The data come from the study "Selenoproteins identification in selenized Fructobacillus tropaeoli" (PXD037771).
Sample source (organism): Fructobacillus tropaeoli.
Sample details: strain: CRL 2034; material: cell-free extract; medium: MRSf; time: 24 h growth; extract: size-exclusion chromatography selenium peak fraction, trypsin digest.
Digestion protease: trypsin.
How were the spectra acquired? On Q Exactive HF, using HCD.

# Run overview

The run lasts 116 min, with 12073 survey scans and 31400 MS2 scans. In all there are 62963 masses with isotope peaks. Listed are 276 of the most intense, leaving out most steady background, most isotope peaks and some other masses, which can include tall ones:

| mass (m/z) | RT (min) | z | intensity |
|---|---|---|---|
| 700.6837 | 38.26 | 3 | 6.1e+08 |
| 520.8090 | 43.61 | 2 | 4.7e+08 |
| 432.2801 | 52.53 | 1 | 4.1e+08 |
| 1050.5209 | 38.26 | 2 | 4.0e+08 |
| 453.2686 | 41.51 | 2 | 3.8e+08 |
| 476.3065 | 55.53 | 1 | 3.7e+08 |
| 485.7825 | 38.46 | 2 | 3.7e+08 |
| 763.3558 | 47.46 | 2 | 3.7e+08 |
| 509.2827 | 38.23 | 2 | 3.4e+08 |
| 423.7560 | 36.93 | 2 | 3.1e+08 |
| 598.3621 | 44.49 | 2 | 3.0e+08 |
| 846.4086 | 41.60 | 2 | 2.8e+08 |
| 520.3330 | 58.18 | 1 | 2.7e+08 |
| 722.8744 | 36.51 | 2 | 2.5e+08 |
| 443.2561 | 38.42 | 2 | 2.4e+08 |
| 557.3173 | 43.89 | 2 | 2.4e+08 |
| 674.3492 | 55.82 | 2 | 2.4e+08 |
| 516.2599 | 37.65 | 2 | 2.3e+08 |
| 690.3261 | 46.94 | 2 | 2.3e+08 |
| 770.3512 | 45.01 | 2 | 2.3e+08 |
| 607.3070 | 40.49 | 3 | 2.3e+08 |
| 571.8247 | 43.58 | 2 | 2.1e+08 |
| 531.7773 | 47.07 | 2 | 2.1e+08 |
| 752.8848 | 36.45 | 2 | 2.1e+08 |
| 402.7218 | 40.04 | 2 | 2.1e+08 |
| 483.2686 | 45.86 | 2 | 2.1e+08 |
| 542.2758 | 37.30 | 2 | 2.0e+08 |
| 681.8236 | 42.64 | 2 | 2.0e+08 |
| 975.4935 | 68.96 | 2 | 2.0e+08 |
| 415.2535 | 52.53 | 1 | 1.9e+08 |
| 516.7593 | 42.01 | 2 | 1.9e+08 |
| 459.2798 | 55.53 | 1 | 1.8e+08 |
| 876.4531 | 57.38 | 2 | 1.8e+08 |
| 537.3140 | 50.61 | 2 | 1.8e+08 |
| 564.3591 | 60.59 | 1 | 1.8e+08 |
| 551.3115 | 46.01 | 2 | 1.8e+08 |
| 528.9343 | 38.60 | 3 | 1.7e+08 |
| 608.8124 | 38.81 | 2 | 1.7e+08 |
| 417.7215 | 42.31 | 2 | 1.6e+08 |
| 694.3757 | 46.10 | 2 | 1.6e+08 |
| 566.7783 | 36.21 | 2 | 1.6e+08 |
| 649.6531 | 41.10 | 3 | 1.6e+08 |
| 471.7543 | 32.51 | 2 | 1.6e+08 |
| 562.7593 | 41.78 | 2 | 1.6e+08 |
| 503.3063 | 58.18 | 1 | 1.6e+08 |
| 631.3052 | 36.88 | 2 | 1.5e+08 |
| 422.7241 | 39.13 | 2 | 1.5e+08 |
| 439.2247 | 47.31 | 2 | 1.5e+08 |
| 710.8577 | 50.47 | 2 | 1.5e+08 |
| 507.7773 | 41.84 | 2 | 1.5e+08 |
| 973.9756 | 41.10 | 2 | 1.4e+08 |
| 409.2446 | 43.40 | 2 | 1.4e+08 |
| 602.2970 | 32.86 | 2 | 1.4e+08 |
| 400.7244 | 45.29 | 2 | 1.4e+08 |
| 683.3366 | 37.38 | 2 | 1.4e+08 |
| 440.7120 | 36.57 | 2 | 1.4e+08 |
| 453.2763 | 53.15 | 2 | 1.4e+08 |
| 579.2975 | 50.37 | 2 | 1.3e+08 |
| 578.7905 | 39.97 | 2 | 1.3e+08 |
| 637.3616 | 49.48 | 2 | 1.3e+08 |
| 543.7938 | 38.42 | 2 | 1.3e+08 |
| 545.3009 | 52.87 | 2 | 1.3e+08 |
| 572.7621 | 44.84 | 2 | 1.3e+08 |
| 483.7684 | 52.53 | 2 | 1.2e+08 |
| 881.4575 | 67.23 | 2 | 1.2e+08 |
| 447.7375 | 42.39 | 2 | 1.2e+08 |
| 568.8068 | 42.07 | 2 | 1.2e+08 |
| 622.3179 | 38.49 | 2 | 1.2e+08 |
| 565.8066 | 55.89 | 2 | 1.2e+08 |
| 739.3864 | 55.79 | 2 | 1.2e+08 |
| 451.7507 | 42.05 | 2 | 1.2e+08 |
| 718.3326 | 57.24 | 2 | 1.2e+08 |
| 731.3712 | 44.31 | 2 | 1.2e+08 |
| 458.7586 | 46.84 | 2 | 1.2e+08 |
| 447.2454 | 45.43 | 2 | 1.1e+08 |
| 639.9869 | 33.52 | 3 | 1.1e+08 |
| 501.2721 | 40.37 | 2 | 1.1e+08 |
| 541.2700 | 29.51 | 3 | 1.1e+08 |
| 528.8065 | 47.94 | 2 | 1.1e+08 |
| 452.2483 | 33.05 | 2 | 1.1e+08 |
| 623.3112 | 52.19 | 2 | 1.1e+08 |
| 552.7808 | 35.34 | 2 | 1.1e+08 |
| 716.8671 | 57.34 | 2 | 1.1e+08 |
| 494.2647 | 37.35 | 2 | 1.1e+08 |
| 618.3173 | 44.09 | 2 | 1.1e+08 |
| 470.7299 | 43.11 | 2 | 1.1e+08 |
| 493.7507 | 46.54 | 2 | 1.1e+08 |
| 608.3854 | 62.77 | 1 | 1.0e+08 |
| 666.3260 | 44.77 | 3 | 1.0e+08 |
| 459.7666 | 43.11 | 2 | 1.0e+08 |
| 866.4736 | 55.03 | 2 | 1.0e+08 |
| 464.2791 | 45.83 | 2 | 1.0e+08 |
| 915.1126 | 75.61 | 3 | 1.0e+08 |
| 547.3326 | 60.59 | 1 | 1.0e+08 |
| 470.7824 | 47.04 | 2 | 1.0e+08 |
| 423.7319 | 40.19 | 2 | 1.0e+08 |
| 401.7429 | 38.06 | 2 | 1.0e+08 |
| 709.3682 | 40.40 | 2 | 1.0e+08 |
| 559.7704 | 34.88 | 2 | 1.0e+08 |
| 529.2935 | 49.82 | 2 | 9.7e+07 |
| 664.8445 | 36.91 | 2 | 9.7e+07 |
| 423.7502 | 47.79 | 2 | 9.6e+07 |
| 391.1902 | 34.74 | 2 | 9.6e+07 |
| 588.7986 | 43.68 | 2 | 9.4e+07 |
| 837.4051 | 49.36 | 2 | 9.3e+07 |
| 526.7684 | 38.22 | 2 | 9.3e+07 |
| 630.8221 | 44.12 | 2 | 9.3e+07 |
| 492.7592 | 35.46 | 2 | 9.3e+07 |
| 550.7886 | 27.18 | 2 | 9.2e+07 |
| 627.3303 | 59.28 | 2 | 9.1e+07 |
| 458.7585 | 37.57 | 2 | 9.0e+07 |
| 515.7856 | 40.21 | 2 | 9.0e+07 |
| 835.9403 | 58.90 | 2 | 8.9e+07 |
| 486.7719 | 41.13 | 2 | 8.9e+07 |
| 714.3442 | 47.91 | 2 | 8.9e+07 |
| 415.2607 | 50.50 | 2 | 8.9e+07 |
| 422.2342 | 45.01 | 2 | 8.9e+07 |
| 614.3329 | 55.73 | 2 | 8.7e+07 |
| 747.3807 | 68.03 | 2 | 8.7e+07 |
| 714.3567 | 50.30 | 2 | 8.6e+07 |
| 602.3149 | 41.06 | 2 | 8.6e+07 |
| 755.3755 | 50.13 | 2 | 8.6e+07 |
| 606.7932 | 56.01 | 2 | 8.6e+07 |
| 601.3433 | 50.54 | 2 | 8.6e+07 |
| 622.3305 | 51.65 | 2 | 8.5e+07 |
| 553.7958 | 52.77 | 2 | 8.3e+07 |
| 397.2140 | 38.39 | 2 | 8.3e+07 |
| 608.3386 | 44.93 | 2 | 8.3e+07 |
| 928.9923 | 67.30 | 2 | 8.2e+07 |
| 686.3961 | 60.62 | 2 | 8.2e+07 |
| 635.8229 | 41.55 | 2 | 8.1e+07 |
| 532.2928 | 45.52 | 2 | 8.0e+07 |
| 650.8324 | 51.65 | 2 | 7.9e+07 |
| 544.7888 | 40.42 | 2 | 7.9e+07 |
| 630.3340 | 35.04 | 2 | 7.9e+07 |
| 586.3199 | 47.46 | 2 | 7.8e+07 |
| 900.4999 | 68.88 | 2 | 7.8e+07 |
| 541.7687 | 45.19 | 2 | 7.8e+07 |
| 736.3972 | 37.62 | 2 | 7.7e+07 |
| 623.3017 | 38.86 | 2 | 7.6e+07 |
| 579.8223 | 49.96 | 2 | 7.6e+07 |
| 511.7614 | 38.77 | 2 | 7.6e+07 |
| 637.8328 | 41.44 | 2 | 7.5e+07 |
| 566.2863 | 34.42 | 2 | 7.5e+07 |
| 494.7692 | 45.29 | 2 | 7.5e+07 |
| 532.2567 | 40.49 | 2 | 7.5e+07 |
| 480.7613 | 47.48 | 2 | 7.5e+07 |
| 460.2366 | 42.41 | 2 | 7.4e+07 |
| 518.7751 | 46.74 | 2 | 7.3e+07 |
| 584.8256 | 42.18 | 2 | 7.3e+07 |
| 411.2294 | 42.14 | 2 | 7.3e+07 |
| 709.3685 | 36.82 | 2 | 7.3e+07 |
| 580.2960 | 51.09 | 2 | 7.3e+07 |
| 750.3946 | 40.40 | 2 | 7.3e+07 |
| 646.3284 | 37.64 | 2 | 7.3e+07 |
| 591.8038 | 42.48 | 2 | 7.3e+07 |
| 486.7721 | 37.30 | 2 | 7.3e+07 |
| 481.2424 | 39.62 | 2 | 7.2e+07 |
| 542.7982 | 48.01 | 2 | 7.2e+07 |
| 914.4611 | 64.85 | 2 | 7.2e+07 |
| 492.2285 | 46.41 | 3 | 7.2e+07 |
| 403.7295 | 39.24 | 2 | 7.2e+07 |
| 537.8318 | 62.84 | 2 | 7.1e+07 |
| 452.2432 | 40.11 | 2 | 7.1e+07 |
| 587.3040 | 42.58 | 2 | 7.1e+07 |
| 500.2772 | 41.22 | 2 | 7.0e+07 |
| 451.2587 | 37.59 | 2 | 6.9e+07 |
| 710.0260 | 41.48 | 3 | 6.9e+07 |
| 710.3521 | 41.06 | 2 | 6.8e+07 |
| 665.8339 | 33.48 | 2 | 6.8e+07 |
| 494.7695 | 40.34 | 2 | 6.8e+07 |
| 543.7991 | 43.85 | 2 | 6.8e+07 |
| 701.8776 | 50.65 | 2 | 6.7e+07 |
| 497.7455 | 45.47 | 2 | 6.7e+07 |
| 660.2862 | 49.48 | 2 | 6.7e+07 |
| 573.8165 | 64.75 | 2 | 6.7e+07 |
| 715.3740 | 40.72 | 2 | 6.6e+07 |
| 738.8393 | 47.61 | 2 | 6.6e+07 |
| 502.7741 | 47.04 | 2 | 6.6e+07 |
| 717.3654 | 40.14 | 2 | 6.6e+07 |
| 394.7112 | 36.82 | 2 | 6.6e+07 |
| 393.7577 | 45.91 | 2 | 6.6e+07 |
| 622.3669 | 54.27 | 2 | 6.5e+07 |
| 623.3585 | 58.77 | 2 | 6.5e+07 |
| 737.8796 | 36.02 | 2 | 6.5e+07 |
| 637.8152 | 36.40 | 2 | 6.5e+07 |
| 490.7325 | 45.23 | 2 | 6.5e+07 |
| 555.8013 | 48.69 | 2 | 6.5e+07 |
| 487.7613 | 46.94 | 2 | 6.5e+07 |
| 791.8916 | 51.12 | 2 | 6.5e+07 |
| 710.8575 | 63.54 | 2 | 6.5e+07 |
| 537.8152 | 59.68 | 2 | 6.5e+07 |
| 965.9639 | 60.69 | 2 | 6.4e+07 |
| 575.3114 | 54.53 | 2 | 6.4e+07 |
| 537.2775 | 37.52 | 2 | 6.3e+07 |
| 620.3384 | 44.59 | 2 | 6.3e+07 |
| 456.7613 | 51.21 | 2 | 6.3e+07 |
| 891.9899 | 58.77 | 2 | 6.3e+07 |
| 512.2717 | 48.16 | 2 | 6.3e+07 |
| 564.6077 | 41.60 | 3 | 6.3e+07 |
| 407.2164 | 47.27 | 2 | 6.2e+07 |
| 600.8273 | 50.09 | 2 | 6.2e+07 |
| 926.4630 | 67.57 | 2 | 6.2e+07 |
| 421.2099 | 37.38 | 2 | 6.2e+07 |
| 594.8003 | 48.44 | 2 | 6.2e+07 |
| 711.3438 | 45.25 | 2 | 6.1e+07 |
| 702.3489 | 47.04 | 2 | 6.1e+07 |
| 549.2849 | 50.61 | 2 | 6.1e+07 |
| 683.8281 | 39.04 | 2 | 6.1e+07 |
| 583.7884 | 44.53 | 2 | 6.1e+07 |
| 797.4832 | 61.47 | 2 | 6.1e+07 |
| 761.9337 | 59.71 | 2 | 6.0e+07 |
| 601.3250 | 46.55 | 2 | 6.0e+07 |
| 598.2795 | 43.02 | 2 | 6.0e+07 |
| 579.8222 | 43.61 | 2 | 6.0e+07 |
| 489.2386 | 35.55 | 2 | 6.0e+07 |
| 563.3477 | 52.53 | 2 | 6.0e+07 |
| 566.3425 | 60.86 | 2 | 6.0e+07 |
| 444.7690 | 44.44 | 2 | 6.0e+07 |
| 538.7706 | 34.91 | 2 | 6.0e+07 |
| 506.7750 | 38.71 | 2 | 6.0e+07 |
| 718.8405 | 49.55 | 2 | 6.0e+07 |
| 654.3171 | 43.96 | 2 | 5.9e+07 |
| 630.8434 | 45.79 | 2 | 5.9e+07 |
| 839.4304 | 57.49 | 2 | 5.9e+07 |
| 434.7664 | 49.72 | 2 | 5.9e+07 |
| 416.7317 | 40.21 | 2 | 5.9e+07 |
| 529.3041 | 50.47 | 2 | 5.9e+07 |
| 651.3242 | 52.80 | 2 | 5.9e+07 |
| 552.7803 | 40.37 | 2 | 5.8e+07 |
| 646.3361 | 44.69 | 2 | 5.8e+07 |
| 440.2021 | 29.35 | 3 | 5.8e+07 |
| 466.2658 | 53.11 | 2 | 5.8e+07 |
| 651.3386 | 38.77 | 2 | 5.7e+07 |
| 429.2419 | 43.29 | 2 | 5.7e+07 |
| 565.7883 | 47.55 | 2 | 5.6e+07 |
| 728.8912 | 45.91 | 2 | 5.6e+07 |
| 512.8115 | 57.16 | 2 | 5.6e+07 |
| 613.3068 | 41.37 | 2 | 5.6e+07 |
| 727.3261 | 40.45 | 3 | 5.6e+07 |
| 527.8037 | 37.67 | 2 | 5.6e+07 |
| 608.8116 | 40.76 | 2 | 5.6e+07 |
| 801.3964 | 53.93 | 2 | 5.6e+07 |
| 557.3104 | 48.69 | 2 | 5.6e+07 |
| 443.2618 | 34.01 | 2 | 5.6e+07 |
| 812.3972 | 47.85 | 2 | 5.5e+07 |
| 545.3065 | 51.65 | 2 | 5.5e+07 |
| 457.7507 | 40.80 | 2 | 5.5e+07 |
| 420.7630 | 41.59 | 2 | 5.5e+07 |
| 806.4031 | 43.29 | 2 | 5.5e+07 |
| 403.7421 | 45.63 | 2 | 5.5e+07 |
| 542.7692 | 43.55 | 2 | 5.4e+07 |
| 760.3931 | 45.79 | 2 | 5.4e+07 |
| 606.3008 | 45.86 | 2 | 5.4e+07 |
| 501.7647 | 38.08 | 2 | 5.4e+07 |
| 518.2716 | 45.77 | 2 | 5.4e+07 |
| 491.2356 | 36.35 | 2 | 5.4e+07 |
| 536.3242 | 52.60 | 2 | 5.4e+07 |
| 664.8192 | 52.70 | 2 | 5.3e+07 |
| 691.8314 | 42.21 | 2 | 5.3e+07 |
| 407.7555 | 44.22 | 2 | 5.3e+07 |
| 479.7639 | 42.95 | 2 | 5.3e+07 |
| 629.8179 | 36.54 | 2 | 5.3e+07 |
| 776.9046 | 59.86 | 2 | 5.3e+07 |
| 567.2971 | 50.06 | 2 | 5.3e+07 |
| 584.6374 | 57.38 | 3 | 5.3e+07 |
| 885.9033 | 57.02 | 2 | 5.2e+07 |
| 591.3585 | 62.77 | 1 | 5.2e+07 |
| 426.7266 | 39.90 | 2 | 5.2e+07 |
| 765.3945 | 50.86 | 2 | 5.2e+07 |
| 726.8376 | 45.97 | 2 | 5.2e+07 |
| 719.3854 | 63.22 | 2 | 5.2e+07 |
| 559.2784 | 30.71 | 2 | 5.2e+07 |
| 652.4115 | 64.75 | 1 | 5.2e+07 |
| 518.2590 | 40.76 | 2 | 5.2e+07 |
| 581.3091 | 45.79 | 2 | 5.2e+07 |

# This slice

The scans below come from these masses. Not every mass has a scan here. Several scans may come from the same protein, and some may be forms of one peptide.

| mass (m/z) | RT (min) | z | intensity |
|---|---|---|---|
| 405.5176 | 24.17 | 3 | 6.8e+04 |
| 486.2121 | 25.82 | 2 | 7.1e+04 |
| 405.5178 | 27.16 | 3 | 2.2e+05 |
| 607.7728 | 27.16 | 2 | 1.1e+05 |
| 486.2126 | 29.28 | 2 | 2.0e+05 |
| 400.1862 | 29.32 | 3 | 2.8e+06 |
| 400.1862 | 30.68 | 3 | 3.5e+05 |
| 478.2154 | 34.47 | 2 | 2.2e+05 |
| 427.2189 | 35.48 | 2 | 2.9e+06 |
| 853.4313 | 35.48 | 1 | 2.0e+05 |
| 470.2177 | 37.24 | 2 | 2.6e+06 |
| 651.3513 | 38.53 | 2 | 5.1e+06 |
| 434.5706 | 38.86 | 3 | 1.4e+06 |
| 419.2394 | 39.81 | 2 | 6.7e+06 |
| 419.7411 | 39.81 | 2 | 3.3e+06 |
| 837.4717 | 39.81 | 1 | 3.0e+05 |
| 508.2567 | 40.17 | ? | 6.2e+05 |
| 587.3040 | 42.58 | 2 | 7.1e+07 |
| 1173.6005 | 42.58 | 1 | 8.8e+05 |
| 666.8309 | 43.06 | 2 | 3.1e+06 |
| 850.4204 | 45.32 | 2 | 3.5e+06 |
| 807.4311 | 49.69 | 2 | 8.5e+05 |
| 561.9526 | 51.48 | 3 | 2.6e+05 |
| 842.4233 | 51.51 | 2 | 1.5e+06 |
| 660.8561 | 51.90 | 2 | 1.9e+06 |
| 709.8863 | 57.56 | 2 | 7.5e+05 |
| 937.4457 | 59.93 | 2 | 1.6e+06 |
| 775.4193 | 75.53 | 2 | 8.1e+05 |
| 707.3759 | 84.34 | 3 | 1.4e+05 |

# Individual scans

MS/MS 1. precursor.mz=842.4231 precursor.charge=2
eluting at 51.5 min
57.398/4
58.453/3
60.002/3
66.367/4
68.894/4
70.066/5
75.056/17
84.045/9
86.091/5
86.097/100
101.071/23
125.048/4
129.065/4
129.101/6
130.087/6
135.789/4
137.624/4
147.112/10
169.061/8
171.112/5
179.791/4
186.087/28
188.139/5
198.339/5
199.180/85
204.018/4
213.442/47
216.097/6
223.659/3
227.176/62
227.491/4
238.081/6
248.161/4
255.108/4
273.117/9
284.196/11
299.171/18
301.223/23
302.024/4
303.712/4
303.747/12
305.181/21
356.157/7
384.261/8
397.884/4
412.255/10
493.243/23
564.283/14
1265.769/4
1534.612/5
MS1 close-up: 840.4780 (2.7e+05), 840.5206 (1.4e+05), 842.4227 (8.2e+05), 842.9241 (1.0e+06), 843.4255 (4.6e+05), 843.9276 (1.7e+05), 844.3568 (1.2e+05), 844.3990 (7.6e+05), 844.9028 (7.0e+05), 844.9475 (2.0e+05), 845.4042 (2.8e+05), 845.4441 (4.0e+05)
Proposed sequence: LLGQSTGTGGTFAGMGTK, fairly high
From: Involved in glycosylation of proteins and lipid IVA (ArnT) (R53137_KAKDMLNK_00794, A0ABN9YUR8)
Peak annotations: 86.097 -> imm(L/I), 199.180 -> a2, 227.176 -> b2, 186.087 -> int GQ, 493.243 -> y5, 101.071 -> imm(Q), 305.181 -> y3, 299.171 -> int LGQ, 564.283 -> y6, 284.196 -> b3, 147.112 -> y1, 412.255 -> b4, 84.045 -> imm(Q-NH3), 273.117 -> int GQS, 384.261 -> a4, 216.097 -> int QS, 129.101 -> y1-H2O, 130.087 -> y1-NH3, 171.112 -> int LG, 255.108 -> int GQS-H2O, 248.161 -> y2, 129.065 -> int AG

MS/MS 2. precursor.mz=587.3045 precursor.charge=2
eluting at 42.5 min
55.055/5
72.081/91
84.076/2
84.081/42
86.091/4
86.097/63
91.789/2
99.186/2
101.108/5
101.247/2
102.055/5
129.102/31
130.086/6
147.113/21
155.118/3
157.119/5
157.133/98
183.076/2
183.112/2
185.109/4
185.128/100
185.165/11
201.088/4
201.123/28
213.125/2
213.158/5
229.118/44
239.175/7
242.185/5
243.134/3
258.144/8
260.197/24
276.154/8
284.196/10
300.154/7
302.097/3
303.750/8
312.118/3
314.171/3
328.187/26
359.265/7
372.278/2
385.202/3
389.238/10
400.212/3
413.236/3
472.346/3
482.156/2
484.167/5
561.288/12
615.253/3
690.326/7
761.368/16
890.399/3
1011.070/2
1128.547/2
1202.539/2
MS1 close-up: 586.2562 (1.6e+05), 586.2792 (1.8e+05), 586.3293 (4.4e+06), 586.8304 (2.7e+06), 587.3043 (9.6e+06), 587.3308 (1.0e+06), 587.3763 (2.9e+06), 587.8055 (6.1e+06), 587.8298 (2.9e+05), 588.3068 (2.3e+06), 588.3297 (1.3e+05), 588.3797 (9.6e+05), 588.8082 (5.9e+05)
Proposed sequence: ALVEAEGDIEK, high
From: Elongation factor Ts (tsf, A0A3F3GZQ5)
Peak annotations: 185.128 -> b2, 157.133 -> a2, 72.081 -> imm(V), 86.097 -> imm(L/I), 229.118 -> int VE, 84.081 -> imm(K-NH3), 129.102 -> y1-H2O, 201.123 -> int VE-CO, 147.113 -> y1, 761.368 -> y7, 561.288 -> y5, 185.165 -> int LV-CO, 389.238 -> y3, 284.196 -> b3, 276.154 -> y2, 258.144 -> y2-H2O, 690.326 -> y6, 300.154 -> int VEA, 130.086 -> y1-NH3, 101.108 -> imm(K), 213.158 -> int LV, 102.055 -> imm(E), 201.088 -> int EA, 302.097 -> int EGD, 413.236 -> b4, 243.134 -> int IE, 890.399 -> y8, 183.076 -> int EA-H2O

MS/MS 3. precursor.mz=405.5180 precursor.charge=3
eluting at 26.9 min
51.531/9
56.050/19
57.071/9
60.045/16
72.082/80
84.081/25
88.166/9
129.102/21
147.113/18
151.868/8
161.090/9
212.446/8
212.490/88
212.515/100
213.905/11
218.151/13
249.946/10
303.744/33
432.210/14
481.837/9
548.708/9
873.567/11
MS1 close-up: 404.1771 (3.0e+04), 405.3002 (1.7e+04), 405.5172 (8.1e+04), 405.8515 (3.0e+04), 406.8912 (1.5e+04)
Proposed sequence: DKTSVGM(+15.99)M(+15.99)DAK, fairly high
From: Elongation factor Ts (tsf, A0A3F3GZQ5)
Peak annotations: 72.082 -> imm(V), 84.081 -> imm(K-NH3), 129.102 -> y1-H2O, 147.113 -> y1, 60.045 -> imm(S), 432.210 -> b4, 218.151 -> y2

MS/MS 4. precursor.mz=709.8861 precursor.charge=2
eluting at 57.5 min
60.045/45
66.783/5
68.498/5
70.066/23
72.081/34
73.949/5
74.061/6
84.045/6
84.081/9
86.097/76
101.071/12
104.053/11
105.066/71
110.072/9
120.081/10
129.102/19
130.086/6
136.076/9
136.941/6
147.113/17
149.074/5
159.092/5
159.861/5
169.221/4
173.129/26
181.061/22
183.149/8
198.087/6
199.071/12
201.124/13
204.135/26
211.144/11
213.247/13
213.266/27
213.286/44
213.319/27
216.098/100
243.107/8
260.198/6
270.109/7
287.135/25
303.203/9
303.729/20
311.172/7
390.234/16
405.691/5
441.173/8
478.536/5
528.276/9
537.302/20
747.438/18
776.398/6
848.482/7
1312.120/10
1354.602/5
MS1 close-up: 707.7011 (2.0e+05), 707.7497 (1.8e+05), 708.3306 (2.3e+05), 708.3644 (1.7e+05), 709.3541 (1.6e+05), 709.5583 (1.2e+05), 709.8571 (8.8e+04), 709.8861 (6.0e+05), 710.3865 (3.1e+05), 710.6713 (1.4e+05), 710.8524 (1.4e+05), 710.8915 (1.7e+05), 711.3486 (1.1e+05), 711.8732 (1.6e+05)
Proposed sequence: SQANGLTPIFSVGK, high
From: RNA-binding protein YhbY (YhbY) (FTRO_0060280, A0A3F3H4B9)
Peak annotations: 216.098 -> b2, 86.097 -> imm(L/I), 60.045 -> a1, 72.081 -> imm(V), 204.135 -> y2, 287.135 -> b3, 70.066 -> imm(P), 537.302 -> y5, 129.102 -> y1-H2O, 747.438 -> y7, 147.113 -> y1, 390.234 -> y4, 199.071 -> b2-NH3, 101.071 -> imm(Q), 211.144 -> int PI, 120.081 -> imm(F), 84.081 -> imm(K-NH3), 303.203 -> y3, 441.173 -> b5-NH3, 243.107 -> int ANG, 183.149 -> int PI-CO, 270.109 -> b3-NH3, 848.482 -> y8, 84.045 -> imm(Q-NH3), 74.061 -> imm(T), 198.087 -> b2-H2O, 130.086 -> y1-NH3

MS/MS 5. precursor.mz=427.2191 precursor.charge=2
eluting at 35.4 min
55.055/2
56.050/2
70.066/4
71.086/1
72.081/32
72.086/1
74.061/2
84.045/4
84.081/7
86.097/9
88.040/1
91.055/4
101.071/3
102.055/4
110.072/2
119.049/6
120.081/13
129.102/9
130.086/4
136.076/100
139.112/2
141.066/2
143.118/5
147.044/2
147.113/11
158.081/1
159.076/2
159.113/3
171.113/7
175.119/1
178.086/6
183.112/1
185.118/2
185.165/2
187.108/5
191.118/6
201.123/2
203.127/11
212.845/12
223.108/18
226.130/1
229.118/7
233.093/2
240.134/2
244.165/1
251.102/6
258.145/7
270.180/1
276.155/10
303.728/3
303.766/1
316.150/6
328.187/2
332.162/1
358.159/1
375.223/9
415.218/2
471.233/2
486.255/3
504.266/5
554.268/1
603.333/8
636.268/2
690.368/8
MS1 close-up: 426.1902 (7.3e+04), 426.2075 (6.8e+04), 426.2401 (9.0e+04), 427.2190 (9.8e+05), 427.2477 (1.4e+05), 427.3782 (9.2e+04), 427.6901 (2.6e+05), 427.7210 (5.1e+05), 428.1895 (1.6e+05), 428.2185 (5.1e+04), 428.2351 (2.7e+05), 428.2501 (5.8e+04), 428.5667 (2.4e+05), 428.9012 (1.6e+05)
Proposed sequence: YSVEVEK, high
From: RNA-binding protein YhbY (YhbY) (FTRO_0060280, A0A3F3H4B9)
Peak annotations: 136.076 -> imm(Y), 72.081 -> imm(V), 223.108 -> a2, 147.113 -> y1, 276.155 -> y2, 129.102 -> y1-H2O, 375.223 -> y3, 603.333 -> y5, 690.368 -> y6, 258.145 -> y2-H2O, 229.118 -> int VE, 84.081 -> imm(K-NH3), 316.150 -> int SVE, 251.102 -> b2, 504.266 -> y4, 187.108 -> int SV, 84.045 -> imm(E-H2O), 130.086 -> y1-NH3, 102.055 -> imm(E), 486.255 -> y4-H2O, 159.113 -> int SV-CO, 415.218 -> int SVEV, 328.187 -> int VEV, 201.123 -> int VE-CO, 233.093 -> b2-H2O, 332.162 -> b3-H2O, 358.159 -> int EVE

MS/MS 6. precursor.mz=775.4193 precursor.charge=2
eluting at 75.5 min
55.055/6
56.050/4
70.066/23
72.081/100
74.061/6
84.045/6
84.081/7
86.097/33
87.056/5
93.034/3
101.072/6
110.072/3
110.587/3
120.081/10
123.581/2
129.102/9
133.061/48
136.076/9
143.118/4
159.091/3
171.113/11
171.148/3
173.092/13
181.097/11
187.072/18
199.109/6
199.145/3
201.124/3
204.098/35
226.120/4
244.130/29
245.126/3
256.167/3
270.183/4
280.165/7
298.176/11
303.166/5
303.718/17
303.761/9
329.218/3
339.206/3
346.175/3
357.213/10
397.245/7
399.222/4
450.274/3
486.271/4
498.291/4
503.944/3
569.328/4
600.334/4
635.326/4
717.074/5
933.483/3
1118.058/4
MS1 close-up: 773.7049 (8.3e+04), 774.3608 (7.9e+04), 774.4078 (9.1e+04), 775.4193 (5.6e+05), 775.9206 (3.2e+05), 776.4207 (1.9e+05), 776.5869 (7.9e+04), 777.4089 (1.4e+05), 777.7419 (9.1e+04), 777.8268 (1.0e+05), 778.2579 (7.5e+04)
Proposed sequence: TAALFMTLTPTVVAN, high
From: Involved in glycosylation of proteins and lipid IVA (ArnT) (R53137_KAKDMLNK_00794, A0ABN9YUR8)
Peak annotations: 72.081 -> imm(V), 133.061 -> y1, 204.098 -> y2, 86.097 -> imm(L/I), 244.130 -> b3, 70.066 -> imm(P), 187.072 -> y2-NH3, 173.092 -> b2, 298.176 -> int PTV, 171.113 -> int VA, 181.097 -> int TP-H2O, 120.081 -> imm(F), 357.213 -> b4, 397.245 -> int PTVV, 280.165 -> int PTV-H2O, 199.109 -> int TP, 74.061 -> a1, 87.056 -> imm(N), 303.166 -> y3, 143.118 -> int VA-CO, 486.271 -> b5-H2O, 600.334 -> y6, 270.183 -> int VVA, 226.120 -> b3-H2O, 635.326 -> b6, 399.222 -> int TPTV, 256.167 -> int AAL, 201.124 -> int TV, 339.206 -> b4-H2O, 199.145 -> int VV, 171.148 -> int VV-CO, 329.218 -> a4

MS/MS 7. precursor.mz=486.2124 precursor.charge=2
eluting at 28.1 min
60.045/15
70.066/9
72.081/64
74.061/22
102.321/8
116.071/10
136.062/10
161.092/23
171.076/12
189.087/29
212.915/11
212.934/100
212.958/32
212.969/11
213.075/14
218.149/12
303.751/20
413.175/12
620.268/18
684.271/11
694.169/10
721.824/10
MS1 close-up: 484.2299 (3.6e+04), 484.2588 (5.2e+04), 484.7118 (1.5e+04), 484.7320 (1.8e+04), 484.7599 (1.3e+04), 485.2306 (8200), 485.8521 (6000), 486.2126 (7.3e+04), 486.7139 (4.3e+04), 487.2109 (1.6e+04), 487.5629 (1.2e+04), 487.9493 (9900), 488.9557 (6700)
Proposed sequence: TSVGM(+15.99)M(+15.99)DAK, fairly high
From: Elongation factor Ts (tsf, A0A3F3GZQ5)
Peak annotations: 72.081 -> imm(V), 189.087 -> b2, 161.092 -> a2, 74.061 -> a1, 620.268 -> y6-CH4SO, 60.045 -> imm(S), 218.149 -> y2, 171.076 -> b2-H2O, 684.271 -> y6

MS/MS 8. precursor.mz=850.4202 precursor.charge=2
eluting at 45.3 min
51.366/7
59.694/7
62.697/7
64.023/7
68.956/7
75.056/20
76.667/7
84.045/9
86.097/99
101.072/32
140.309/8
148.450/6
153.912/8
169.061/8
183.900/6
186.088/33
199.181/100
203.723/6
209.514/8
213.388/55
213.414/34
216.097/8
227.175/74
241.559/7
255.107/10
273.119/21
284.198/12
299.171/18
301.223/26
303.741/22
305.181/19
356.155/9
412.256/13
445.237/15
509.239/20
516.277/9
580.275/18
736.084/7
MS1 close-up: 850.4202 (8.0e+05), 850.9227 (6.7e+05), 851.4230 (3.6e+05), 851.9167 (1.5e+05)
Relative to scan 1, this peptide measures about 15.99 Da heavier. The peaks in common include that scan's b2, b3, b4 and y3. Shifted by that mass: scan 1's y5 to 509.239, y6 to 580.275.
Proposed sequence: LLGQSTGTGGTFAGM(+15.99)GTK, fairly high
From: Involved in glycosylation of proteins and lipid IVA (ArnT) (R53137_KAKDMLNK_00794, A0ABN9YUR8)
Peak annotations: 199.181 -> a2, 86.097 -> imm(L/I), 227.175 -> b2, 186.088 -> int GQ, 101.072 -> imm(Q), 273.119 -> int GQS, 509.239 -> y5, 305.181 -> y3, 299.171 -> int LGQ, 580.275 -> y6, 445.237 -> y5-CH4SO, 412.256 -> b4, 284.198 -> b3, 255.107 -> int GQS-H2O, 516.277 -> y6-CH4SO, 84.045 -> imm(Q-NH3), 216.097 -> int QS

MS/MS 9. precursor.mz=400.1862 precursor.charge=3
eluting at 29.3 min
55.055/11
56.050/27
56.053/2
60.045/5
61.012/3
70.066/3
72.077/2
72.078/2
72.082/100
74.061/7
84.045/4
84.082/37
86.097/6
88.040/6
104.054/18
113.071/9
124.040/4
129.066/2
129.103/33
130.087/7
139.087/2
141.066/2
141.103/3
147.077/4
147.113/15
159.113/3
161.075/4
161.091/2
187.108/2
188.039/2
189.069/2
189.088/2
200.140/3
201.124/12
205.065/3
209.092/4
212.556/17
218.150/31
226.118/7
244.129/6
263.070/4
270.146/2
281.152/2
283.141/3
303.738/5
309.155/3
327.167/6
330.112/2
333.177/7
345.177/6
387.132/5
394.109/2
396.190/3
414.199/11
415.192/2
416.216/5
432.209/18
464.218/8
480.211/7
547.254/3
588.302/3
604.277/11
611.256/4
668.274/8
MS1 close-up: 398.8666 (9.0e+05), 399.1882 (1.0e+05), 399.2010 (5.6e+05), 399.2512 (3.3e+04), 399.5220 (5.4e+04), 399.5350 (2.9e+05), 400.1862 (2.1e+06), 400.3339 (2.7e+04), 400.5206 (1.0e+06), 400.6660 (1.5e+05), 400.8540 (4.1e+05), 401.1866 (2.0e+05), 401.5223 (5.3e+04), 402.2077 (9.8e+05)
Relative to scan 3, this peptide measures about 16.00 Da lighter. The peaks in common include scan 3's b4, y1 and y2.
Proposed sequence: DKTSVGM(+15.99)MDAK, medium; or DKTSVGMM(+15.99)DAK, very low
These differ only in where the modification sits.
From: Elongation factor Ts (tsf, A0A3F3GZQ5)
Peak annotations for the first candidate: 72.082 -> imm(V), 84.082 -> imm(K-NH3), 129.103 -> y1-H2O, 218.150 -> y2, 104.054 -> imm(M), 432.209 -> b4, 147.113 -> y1, 201.124 -> y2-NH3, 604.277 -> y6-CH4SO, 414.199 -> b4-H2O, 668.274 -> y6, 464.218 -> y4, 333.177 -> y3, 226.118 -> b2-H2O, 74.061 -> y1^2+, 130.087 -> y1-NH3, 88.040 -> a1, 345.177 -> b3, 244.129 -> b2, 327.167 -> b3-H2O, 60.045 -> imm(S), 611.256 -> y5, 200.140 -> y2-H2O, 205.065 -> int GM(+15.99), 588.302 -> b6, 547.254 -> y5-CH4SO, 159.113 -> int SV-CO, 187.108 -> int SV, 161.091 -> int TS-CO, 394.109 -> int M(+15.99)MD, 189.088 -> int TS

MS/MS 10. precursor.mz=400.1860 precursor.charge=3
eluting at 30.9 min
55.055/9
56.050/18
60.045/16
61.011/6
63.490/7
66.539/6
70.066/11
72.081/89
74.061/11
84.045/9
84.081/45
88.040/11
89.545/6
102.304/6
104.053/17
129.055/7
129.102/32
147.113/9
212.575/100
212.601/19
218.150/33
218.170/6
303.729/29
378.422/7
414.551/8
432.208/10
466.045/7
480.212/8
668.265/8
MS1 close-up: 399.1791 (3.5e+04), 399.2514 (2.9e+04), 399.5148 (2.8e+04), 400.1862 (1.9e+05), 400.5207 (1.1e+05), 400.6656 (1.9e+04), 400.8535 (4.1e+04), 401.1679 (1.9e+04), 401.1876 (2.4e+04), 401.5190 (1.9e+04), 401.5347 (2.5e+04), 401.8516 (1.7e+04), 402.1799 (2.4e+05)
Relative to scan 3, the neutral mass is about 16.00 Da lighter. Recurring here: scan 3's b4, y1 and y2.
Proposed sequence: DKTSVGMM(+15.99)DAK, fairly high; or DKTSVGM(+15.99)MDAK, very low
These differ only in where the modification sits.
From: Elongation factor Ts (tsf, A0A3F3GZQ5)
Peak annotations for the first candidate: 72.081 -> imm(V), 84.081 -> imm(K-NH3), 218.150 -> y2, 129.102 -> y1-H2O, 104.053 -> imm(M), 60.045 -> imm(S), 74.061 -> y1^2+, 88.040 -> a1, 432.208 -> b4, 147.113 -> y1, 480.212 -> y4, 668.265 -> y6

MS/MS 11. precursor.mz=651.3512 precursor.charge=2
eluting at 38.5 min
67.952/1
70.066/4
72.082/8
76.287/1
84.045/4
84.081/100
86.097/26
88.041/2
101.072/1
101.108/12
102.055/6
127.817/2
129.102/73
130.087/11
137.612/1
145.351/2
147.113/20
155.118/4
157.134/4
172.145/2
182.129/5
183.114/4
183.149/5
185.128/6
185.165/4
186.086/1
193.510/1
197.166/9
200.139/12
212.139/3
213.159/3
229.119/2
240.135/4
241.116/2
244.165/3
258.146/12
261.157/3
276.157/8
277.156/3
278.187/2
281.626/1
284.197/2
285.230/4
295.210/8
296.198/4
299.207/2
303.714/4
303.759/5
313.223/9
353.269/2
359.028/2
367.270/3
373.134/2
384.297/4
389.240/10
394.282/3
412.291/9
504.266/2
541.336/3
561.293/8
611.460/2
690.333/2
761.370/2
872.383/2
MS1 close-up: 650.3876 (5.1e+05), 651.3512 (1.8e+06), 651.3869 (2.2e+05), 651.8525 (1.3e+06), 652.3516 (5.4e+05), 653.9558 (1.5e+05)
Relative to scan 2, this peptide measures about 128.09 Da heavier. The peaks in common include that scan's y1, y2, y3, y5, y6 and y7. Moved by the same mass: scan 2's b2 to 313.223 (b3 here), b3 to 412.291 (b4 here), b4 to 541.336 (b5 here).
Proposed sequence: KALVEAEGDIEK, high
From: Elongation factor Ts (tsf, A0A3F3GZQ5)
Peak annotations: 84.081 -> imm(K-NH3), 129.102 -> y1-H2O, 86.097 -> imm(L/I), 147.113 -> y1, 101.108 -> a1, 200.139 -> b2, 258.146 -> y2-H2O, 130.087 -> y1-NH3, 389.240 -> y3, 412.291 -> b4, 313.223 -> b3, 561.293 -> y5, 295.210 -> b3-H2O, 276.157 -> y2, 72.082 -> imm(V), 102.055 -> imm(E), 182.129 -> b2-H2O, 384.297 -> a4, 296.198 -> b3-NH3, 285.230 -> a3, 84.045 -> imm(E-H2O), 183.114 -> b2-NH3, 541.336 -> b5, 394.282 -> b4-H2O, 690.333 -> y6, 172.145 -> a2, 284.197 -> int ALV, 761.370 -> y7, 373.134 -> int AEGD, 88.041 -> imm(D), 504.266 -> y4

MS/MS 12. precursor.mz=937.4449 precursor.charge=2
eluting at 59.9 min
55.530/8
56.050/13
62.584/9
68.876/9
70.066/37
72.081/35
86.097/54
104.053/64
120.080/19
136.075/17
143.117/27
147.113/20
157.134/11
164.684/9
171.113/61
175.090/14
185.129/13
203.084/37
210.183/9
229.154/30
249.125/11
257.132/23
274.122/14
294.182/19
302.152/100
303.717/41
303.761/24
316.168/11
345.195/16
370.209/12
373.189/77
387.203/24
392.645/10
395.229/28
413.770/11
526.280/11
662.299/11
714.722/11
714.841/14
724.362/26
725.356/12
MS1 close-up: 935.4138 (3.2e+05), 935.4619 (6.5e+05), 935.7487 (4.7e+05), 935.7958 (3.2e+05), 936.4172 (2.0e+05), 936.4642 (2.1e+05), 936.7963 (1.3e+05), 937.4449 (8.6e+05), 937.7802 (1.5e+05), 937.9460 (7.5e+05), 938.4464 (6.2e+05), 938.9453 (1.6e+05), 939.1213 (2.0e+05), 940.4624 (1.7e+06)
Proposed sequence: AVMALGGYNGTDPTMTFK, fairly high
From: Involved in glycosylation of proteins and lipid IVA (ArnT) (R53137_KAKDMLNK_00794, A0ABN9YUR8)
Peak annotations: 302.152 -> b3, 373.189 -> b4, 104.053 -> imm(M), 171.113 -> b2, 86.097 -> imm(L/I), 203.084 -> int MA, 70.066 -> imm(P), 72.081 -> imm(V), 395.229 -> y3, 143.117 -> a2, 724.362 -> y6, 147.113 -> y1, 294.182 -> y2, 120.080 -> imm(F), 136.075 -> imm(Y), 345.195 -> a4, 175.090 -> int MA-CO, 185.129 -> int AL, 316.168 -> int MAL, 249.125 -> int TF, 157.134 -> int AL-CO

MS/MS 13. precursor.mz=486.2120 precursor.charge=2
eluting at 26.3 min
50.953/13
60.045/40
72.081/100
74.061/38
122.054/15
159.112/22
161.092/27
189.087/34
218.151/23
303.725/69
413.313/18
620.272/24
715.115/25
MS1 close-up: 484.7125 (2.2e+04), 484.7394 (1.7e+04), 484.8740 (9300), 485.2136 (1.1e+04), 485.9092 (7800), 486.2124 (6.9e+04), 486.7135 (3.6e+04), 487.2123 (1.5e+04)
Proposed sequence: TSVGM(+15.99)M(+15.99)DAK, fairly high
From: Elongation factor Ts (tsf, A0A3F3GZQ5)
Peak annotations: 72.081 -> imm(V), 60.045 -> imm(S), 74.061 -> a1, 189.087 -> b2, 161.092 -> a2, 620.272 -> y6-CH4SO, 218.151 -> y2

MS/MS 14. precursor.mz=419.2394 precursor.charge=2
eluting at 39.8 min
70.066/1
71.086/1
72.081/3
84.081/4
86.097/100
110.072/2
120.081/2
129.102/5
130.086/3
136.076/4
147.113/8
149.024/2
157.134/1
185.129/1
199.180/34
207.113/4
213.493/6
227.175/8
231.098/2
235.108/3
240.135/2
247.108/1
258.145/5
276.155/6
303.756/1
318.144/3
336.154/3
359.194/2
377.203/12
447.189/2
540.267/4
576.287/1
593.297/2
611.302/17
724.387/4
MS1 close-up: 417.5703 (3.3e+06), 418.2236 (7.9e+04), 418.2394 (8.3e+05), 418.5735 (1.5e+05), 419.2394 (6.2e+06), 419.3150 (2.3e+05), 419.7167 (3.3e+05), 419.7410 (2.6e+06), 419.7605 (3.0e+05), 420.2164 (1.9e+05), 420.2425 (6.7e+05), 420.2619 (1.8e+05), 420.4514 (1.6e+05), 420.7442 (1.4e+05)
Proposed sequence: LLAYTEK, high
From: Involved in glycosylation of proteins and lipid IVA (ArnT) (R53137_KAKDMLNK_00794, A0ABN9YUR8)
Peak annotations: 86.097 -> imm(L/I), 199.180 -> a2, 611.302 -> y5, 377.203 -> y3, 227.175 -> b2, 147.113 -> y1, 276.155 -> y2, 258.145 -> y2-H2O, 129.102 -> y1-H2O, 207.113 -> int AY-CO, 540.267 -> y4, 724.387 -> y6, 136.076 -> imm(Y), 84.081 -> imm(K-NH3), 235.108 -> int AY, 318.144 -> int AYT-H2O, 336.154 -> int AYT, 130.086 -> y1-NH3, 359.194 -> y3-H2O, 231.098 -> int TE, 593.297 -> y5-H2O, 185.129 -> int LA, 157.134 -> int LA-CO

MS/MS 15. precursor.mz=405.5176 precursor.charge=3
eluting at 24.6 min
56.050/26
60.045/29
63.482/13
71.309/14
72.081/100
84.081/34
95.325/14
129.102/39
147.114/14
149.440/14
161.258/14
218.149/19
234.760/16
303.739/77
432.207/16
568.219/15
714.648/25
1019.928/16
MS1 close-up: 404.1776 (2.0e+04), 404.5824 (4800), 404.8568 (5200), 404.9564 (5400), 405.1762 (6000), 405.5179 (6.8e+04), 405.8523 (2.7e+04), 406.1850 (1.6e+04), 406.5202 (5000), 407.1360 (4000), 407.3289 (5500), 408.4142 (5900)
The same precursor as scan 3, but 2 min earlier. Shared peaks include scan 3's b4, y1 and y2.
Proposed sequence: DKTSVGM(+15.99)M(+15.99)DAK, fairly high
From: Elongation factor Ts (tsf, A0A3F3GZQ5)
Peak annotations: 72.081 -> imm(V), 129.102 -> y1-H2O, 84.081 -> imm(K-NH3), 60.045 -> imm(S), 218.149 -> y2, 432.207 -> b4, 147.114 -> y1

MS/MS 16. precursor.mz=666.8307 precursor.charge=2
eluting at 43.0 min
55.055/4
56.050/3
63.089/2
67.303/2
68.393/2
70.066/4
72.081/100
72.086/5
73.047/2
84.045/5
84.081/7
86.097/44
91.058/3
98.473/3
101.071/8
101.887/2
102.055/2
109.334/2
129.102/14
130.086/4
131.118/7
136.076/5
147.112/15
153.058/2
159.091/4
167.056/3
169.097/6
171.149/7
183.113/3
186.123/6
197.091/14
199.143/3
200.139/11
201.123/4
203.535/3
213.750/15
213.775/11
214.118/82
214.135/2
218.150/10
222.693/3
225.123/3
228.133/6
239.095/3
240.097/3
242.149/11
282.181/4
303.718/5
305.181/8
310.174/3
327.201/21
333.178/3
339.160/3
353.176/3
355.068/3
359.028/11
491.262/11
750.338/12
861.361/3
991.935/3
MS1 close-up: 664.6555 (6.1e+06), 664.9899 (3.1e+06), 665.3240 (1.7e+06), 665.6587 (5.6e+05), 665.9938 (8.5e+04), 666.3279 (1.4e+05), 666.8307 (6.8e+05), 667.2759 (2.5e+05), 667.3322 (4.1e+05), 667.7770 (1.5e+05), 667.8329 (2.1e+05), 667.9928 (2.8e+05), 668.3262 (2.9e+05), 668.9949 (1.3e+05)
Proposed sequence: VNLQQGSDWSAK, high
From: RNA-binding protein YhbY (YhbY) (FTRO_0060280, A0A3F3H4B9)
Peak annotations: 72.081 -> imm(V), 214.118 -> b2, 86.097 -> imm(L/I), 327.201 -> b3, 147.112 -> y1, 129.102 -> y1-H2O, 197.091 -> b2-NH3, 750.338 -> y7, 200.139 -> y2-H2O, 491.262 -> y4, 242.149 -> int LQ, 218.150 -> y2, 305.181 -> y3, 101.071 -> imm(Q), 84.081 -> imm(K-NH3), 228.133 -> int NL, 186.123 -> a2, 84.045 -> imm(Q-NH3), 130.086 -> y1-NH3, 159.091 -> imm(W), 201.123 -> y2-NH3, 310.174 -> b3-NH3

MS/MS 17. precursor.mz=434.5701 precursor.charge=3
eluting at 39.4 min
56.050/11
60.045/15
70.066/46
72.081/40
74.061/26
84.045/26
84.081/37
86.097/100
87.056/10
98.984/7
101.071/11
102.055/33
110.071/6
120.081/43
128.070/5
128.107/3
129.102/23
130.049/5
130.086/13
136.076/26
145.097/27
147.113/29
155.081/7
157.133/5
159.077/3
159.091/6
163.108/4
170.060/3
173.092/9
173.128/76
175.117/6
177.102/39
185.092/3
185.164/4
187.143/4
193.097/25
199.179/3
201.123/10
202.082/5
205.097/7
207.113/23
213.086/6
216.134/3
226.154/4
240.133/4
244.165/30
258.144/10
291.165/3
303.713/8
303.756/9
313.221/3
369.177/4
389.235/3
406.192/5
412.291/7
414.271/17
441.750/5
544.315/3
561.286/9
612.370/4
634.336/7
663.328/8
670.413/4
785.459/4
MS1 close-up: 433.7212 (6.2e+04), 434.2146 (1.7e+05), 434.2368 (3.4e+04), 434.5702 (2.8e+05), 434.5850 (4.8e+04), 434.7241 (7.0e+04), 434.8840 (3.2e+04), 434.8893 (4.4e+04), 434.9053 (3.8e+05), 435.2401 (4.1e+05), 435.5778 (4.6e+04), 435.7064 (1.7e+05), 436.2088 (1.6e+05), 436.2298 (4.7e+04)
The same neutral mass as scan 11, in a different charge state. Recurring here: that scan's b3, b4, y1, y3 and y5.
Proposed sequence: KALVEAEGDIEK, high
From: Elongation factor Ts (tsf, A0A3F3GZQ5)
Peak annotations: 86.097 -> imm(L/I), 72.081 -> imm(V), 84.081 -> imm(K-NH3), 102.055 -> imm(E), 147.113 -> y1, 74.061 -> y1^2+, 84.045 -> imm(E-H2O), 129.102 -> y1-H2O, 130.086 -> y1-NH3, 258.144 -> y2-H2O, 561.286 -> y5, 412.291 -> b4, 612.370 -> b6, 313.221 -> b3, 389.235 -> y3

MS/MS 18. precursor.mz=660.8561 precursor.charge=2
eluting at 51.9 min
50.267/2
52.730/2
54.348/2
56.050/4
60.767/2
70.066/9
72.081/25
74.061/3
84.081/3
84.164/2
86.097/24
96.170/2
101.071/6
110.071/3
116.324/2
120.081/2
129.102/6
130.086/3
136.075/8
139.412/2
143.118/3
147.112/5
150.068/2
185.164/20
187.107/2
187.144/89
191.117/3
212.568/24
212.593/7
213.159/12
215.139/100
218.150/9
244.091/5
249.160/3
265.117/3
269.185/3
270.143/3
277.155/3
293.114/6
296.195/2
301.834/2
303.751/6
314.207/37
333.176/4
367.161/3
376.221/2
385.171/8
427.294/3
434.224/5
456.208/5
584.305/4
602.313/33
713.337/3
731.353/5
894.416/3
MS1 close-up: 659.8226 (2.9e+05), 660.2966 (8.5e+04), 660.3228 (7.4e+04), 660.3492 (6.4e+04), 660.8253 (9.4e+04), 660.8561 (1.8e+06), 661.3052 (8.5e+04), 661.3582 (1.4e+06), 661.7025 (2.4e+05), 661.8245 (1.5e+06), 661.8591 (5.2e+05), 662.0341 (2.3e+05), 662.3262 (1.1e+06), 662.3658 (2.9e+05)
Proposed sequence: TLVLYEPATDAK, high
From: RNA-binding protein YhbY (YhbY) (FTRO_0060280, A0A3F3H4B9)
Peak annotations: 215.139 -> b2, 187.144 -> a2, 314.207 -> b3, 602.313 -> y6, 72.081 -> imm(V), 86.097 -> imm(L/I), 185.164 -> int LV-CO, 213.159 -> int LV, 70.066 -> imm(P), 218.150 -> y2, 385.171 -> int PATD, 136.075 -> imm(Y), 293.114 -> int YE, 129.102 -> y1-H2O, 147.112 -> y1, 434.224 -> y4, 456.208 -> int PATDA, 731.353 -> y7, 584.305 -> y6-H2O, 333.176 -> y3, 427.294 -> b4, 894.416 -> y8, 74.061 -> a1, 270.143 -> int PAT, 130.086 -> y1-NH3, 249.160 -> int LY-CO, 277.155 -> int LY, 265.117 -> int YE-CO, 84.081 -> imm(K-NH3), 376.221 -> int VLY, 296.195 -> b3-H2O

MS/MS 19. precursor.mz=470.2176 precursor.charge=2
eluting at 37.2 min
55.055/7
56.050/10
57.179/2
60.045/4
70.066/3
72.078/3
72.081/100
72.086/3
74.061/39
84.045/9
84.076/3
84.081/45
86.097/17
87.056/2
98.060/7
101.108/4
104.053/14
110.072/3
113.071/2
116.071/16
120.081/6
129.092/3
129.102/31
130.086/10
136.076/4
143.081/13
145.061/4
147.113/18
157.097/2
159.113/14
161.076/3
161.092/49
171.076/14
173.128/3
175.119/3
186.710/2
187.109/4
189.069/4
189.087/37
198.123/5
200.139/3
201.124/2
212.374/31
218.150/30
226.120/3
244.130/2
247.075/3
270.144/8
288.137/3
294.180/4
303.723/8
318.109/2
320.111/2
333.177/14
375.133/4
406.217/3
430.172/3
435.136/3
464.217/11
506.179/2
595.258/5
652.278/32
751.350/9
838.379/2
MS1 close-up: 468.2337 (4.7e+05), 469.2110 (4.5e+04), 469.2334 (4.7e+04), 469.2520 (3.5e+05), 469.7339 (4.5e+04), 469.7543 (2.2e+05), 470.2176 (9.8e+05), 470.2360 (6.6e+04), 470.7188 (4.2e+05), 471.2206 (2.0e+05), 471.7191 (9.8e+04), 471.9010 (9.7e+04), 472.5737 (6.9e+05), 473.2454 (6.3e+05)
Against scan 7, the neutral mass is about 31.99 Da lighter. Recurring here: that scan's b2 and y2. Moved by the same mass: scan 7's y6 to 652.278.
Proposed sequence: TSVGMMDAK, high
From: Elongation factor Ts (tsf, A0A3F3GZQ5)
Peak annotations: 72.081 -> imm(V), 161.092 -> a2, 84.081 -> imm(K-NH3), 74.061 -> a1, 189.087 -> b2, 652.278 -> y6, 129.102 -> y1-H2O, 218.150 -> y2, 147.113 -> y1, 159.113 -> int SV-CO, 333.177 -> y3, 171.076 -> b2-H2O, 104.053 -> imm(M), 464.217 -> y4, 130.086 -> y1-NH3, 751.350 -> y7, 270.144 -> b3-H2O, 595.258 -> y5, 189.069 -> int GM, 60.045 -> imm(S), 187.109 -> int SV, 101.108 -> imm(K), 161.076 -> int GM-CO, 226.120 -> int SVG-H2O, 247.075 -> int MD, 200.139 -> y2-H2O, 435.136 -> int GMMD, 288.137 -> int VGM, 318.109 -> int MDA, 838.379 -> y8, 201.124 -> y2-NH3, 244.130 -> int SVG, 157.097 -> int VG, 320.111 -> int GMM

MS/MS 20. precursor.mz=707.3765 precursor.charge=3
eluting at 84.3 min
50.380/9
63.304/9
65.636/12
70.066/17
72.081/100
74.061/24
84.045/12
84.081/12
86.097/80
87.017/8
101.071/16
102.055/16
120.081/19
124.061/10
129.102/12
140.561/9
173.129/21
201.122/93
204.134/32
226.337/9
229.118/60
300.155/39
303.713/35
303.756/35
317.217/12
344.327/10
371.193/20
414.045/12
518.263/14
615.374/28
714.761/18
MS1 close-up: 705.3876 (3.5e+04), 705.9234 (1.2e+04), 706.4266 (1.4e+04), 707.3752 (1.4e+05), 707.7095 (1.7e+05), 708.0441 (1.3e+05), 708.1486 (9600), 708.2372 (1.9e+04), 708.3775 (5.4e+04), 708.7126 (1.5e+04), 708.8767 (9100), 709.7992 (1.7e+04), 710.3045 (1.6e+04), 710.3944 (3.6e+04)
Proposed sequence: DLAAFIEEESTVTVAQVIGK, fairly high
From: RNA-binding protein YhbY (YhbY) (FTRO_0060280, A0A3F3H4B9)
Peak annotations: 72.081 -> imm(V), 201.122 -> a2, 86.097 -> imm(L/I), 229.118 -> b2, 300.155 -> b3, 204.134 -> y2, 74.061 -> y1^2+, 371.193 -> b4, 120.081 -> imm(F), 102.055 -> imm(E), 101.071 -> imm(Q), 518.263 -> b5, 84.081 -> imm(K-NH3), 129.102 -> y1-H2O, 317.217 -> y3, 84.045 -> imm(E-H2O)

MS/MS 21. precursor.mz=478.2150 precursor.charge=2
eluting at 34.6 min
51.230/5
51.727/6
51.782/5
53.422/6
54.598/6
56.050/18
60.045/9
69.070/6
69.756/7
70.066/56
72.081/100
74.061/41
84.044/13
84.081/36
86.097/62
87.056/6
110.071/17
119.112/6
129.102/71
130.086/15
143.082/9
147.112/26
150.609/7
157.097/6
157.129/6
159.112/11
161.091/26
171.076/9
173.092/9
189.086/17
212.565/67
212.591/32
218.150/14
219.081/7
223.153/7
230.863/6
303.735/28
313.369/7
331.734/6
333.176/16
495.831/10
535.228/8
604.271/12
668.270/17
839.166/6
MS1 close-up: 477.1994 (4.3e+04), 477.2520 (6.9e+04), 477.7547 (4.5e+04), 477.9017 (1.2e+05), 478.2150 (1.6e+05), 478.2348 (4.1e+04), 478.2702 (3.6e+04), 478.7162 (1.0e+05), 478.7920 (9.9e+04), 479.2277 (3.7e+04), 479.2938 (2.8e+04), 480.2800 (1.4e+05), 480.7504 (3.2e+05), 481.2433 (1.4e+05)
Against scan 7, the neutral mass is about 15.99 Da lighter. Shared peaks include that scan's b2 and y2. Shifted by that mass: scan 7's y6 to 668.270.
Proposed sequence: TSVGMM(+15.99)DAK, low; or TSVGM(+15.99)MDAK, low
These differ only in where the modification sits.
From: Elongation factor Ts (tsf, A0A3F3GZQ5)
Peak annotations for the first candidate: 72.081 -> imm(V), 129.102 -> y1-H2O, 74.061 -> a1, 84.081 -> imm(K-NH3), 147.112 -> y1, 161.091 -> a2, 189.086 -> b2, 668.270 -> y6, 333.176 -> y3, 130.086 -> y1-NH3, 218.150 -> y2, 604.271 -> y6-CH4SO, 171.076 -> b2-H2O, 60.045 -> imm(S)

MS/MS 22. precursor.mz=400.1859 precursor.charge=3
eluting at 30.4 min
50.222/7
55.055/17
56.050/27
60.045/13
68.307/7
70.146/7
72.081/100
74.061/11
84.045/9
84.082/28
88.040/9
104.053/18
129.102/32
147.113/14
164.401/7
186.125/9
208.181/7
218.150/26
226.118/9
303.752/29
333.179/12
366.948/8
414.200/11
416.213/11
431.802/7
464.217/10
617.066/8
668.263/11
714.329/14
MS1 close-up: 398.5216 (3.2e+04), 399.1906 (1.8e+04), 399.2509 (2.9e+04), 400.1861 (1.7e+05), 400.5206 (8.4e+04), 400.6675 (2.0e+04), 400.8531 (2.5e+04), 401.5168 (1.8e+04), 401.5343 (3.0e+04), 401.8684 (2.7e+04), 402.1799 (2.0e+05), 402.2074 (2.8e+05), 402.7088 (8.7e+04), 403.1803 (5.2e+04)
Same precursor as scan 10 and at about the same time. A modification may sit on another residue here, which would move the fragments between the two sites. Recurring here: that scan's y1, y1^2+, y2 and y6.
Proposed sequence: DKTSVGM(+15.99)MDAK, fairly high; or DKTSVGMM(+15.99)DAK, very low
These differ only in where the modification sits.
From: Elongation factor Ts (tsf, A0A3F3GZQ5)
Peak annotations for the first candidate: 72.081 -> imm(V), 129.102 -> y1-H2O, 84.082 -> imm(K-NH3), 218.150 -> y2, 104.053 -> imm(M), 147.113 -> y1, 60.045 -> imm(S), 333.179 -> y3, 414.200 -> b4-H2O, 74.061 -> y1^2+, 668.263 -> y6, 464.217 -> y4, 88.040 -> a1, 226.118 -> b2-H2O

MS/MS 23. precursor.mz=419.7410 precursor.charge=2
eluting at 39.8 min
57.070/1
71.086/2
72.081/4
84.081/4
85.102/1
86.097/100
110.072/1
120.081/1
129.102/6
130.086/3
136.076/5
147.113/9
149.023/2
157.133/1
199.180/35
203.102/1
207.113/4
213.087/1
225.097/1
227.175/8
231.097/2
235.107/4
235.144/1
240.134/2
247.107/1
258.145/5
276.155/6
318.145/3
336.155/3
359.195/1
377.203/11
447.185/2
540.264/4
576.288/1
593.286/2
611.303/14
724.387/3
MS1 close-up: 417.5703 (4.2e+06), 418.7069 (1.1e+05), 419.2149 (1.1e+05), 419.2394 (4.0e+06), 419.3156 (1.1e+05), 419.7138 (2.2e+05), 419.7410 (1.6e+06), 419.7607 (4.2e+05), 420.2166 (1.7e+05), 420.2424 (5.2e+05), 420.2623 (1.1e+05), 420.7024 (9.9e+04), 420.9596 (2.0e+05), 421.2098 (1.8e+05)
Proposed sequence: LLAYTEK isolated at M+1, high
From: Involved in glycosylation of proteins and lipid IVA (ArnT) (R53137_KAKDMLNK_00794, A0ABN9YUR8)
Peak annotations: 86.097 -> imm(L/I), 199.180 -> a2, 611.303 -> y5, 377.203 -> y3, 147.113 -> y1, 227.175 -> b2, 129.102 -> y1-H2O, 276.155 -> y2, 136.076 -> imm(Y), 258.145 -> y2-H2O, 235.107 -> int AY, 84.081 -> imm(K-NH3), 540.264 -> y4, 207.113 -> int AY-CO, 130.086 -> y1-NH3, 724.387 -> y6, 318.145 -> int AYT-H2O, 336.155 -> int AYT, 231.097 -> int TE, 593.286 -> y5-H2O, 213.087 -> int TE-H2O, 359.195 -> y3-H2O, 203.102 -> int TE-CO

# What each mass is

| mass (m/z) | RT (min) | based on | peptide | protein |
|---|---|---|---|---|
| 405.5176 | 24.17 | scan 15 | DKTSVGM(+15.99)M(+15.99)DAK | tsf |
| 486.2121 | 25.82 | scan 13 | TSVGM(+15.99)M(+15.99)DAK | tsf |
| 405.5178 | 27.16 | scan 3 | DKTSVGM(+15.99)M(+15.99)DAK | tsf |
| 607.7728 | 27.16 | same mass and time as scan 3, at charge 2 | DKTSVGM(+15.99)M(+15.99)DAK | tsf |
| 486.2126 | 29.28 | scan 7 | TSVGM(+15.99)M(+15.99)DAK | tsf |
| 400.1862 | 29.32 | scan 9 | DKTSVGM(+15.99)MDAK (site uncertain) | tsf |
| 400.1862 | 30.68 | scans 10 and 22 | DKTSVGM(+15.99)MDAK (site uncertain) | tsf |
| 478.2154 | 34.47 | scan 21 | TSVGMM(+15.99)DAK (site uncertain) | tsf |
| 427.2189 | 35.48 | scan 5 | YSVEVEK | RNA-binding protein YhbY (YhbY) (A0A3F3H4B9) |
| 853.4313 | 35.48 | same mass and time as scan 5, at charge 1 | YSVEVEK | RNA-binding protein YhbY (YhbY) (A0A3F3H4B9) |
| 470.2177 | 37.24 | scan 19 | TSVGMMDAK | tsf |
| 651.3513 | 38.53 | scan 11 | KALVEAEGDIEK | tsf |
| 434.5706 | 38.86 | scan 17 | KALVEAEGDIEK | tsf |
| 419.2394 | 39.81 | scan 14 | LLAYTEK | Involved in glycosylation of proteins and lipid IVA (ArnT) (A0ABN9YUR8) |
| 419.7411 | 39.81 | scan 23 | LLAYTEK isolated at M+1 | Involved in glycosylation of proteins and lipid IVA (ArnT) (A0ABN9YUR8) |
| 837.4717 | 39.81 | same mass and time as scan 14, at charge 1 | LLAYTEK | Involved in glycosylation of proteins and lipid IVA (ArnT) (A0ABN9YUR8) |
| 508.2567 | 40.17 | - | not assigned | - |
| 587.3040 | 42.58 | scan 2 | ALVEAEGDIEK | tsf |
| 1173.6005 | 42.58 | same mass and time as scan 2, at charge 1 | ALVEAEGDIEK | tsf |
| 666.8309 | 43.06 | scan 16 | VNLQQGSDWSAK | RNA-binding protein YhbY (YhbY) (A0A3F3H4B9) |
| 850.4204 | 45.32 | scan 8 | LLGQSTGTGGTFAGM(+15.99)GTK | Involved in glycosylation of proteins and lipid IVA (ArnT) (A0ABN9YUR8) |
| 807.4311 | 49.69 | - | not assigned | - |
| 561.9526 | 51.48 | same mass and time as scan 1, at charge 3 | LLGQSTGTGGTFAGMGTK | Involved in glycosylation of proteins and lipid IVA (ArnT) (A0ABN9YUR8) |
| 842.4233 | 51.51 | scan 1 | LLGQSTGTGGTFAGMGTK | Involved in glycosylation of proteins and lipid IVA (ArnT) (A0ABN9YUR8) |
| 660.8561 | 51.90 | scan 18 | TLVLYEPATDAK | RNA-binding protein YhbY (YhbY) (A0A3F3H4B9) |
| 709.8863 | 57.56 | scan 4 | SQANGLTPIFSVGK | RNA-binding protein YhbY (YhbY) (A0A3F3H4B9) |
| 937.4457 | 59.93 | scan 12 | AVMALGGYNGTDPTMTFK | Involved in glycosylation of proteins and lipid IVA (ArnT) (A0ABN9YUR8) |
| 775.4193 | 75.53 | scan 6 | TAALFMTLTPTVVAN | Involved in glycosylation of proteins and lipid IVA (ArnT) (A0ABN9YUR8) |
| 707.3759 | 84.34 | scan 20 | DLAAFIEEESTVTVAQVIGK | RNA-binding protein YhbY (YhbY) (A0A3F3H4B9) |

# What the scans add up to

- Scans 1, 6, 8, 12, 14 and 23: 4 peptides of Involved in glycosylation of proteins and lipid IVA (ArnT) (R53137_KAKDMLNK_00794, A0ABN9YUR8). These scans cover residues 119-133, 260-277, 606-612 and 639-656 of its 754 residues.
- Scans 2, 3, 7, 9, 10, 11, 13, 15, 17, 19, 21 and 22: 4 peptides of Elongation factor Ts (tsf, A0A3F3GZQ5). These scans cover residues 13-35 of its 294 residues.
- Scans 4, 5, 16, 18 and 20: 5 peptides of RNA-binding protein YhbY (YhbY) (FTRO_0060280, A0A3F3H4B9). These scans cover residues 14-27, 50-93 and 97-103 of its 105 residues.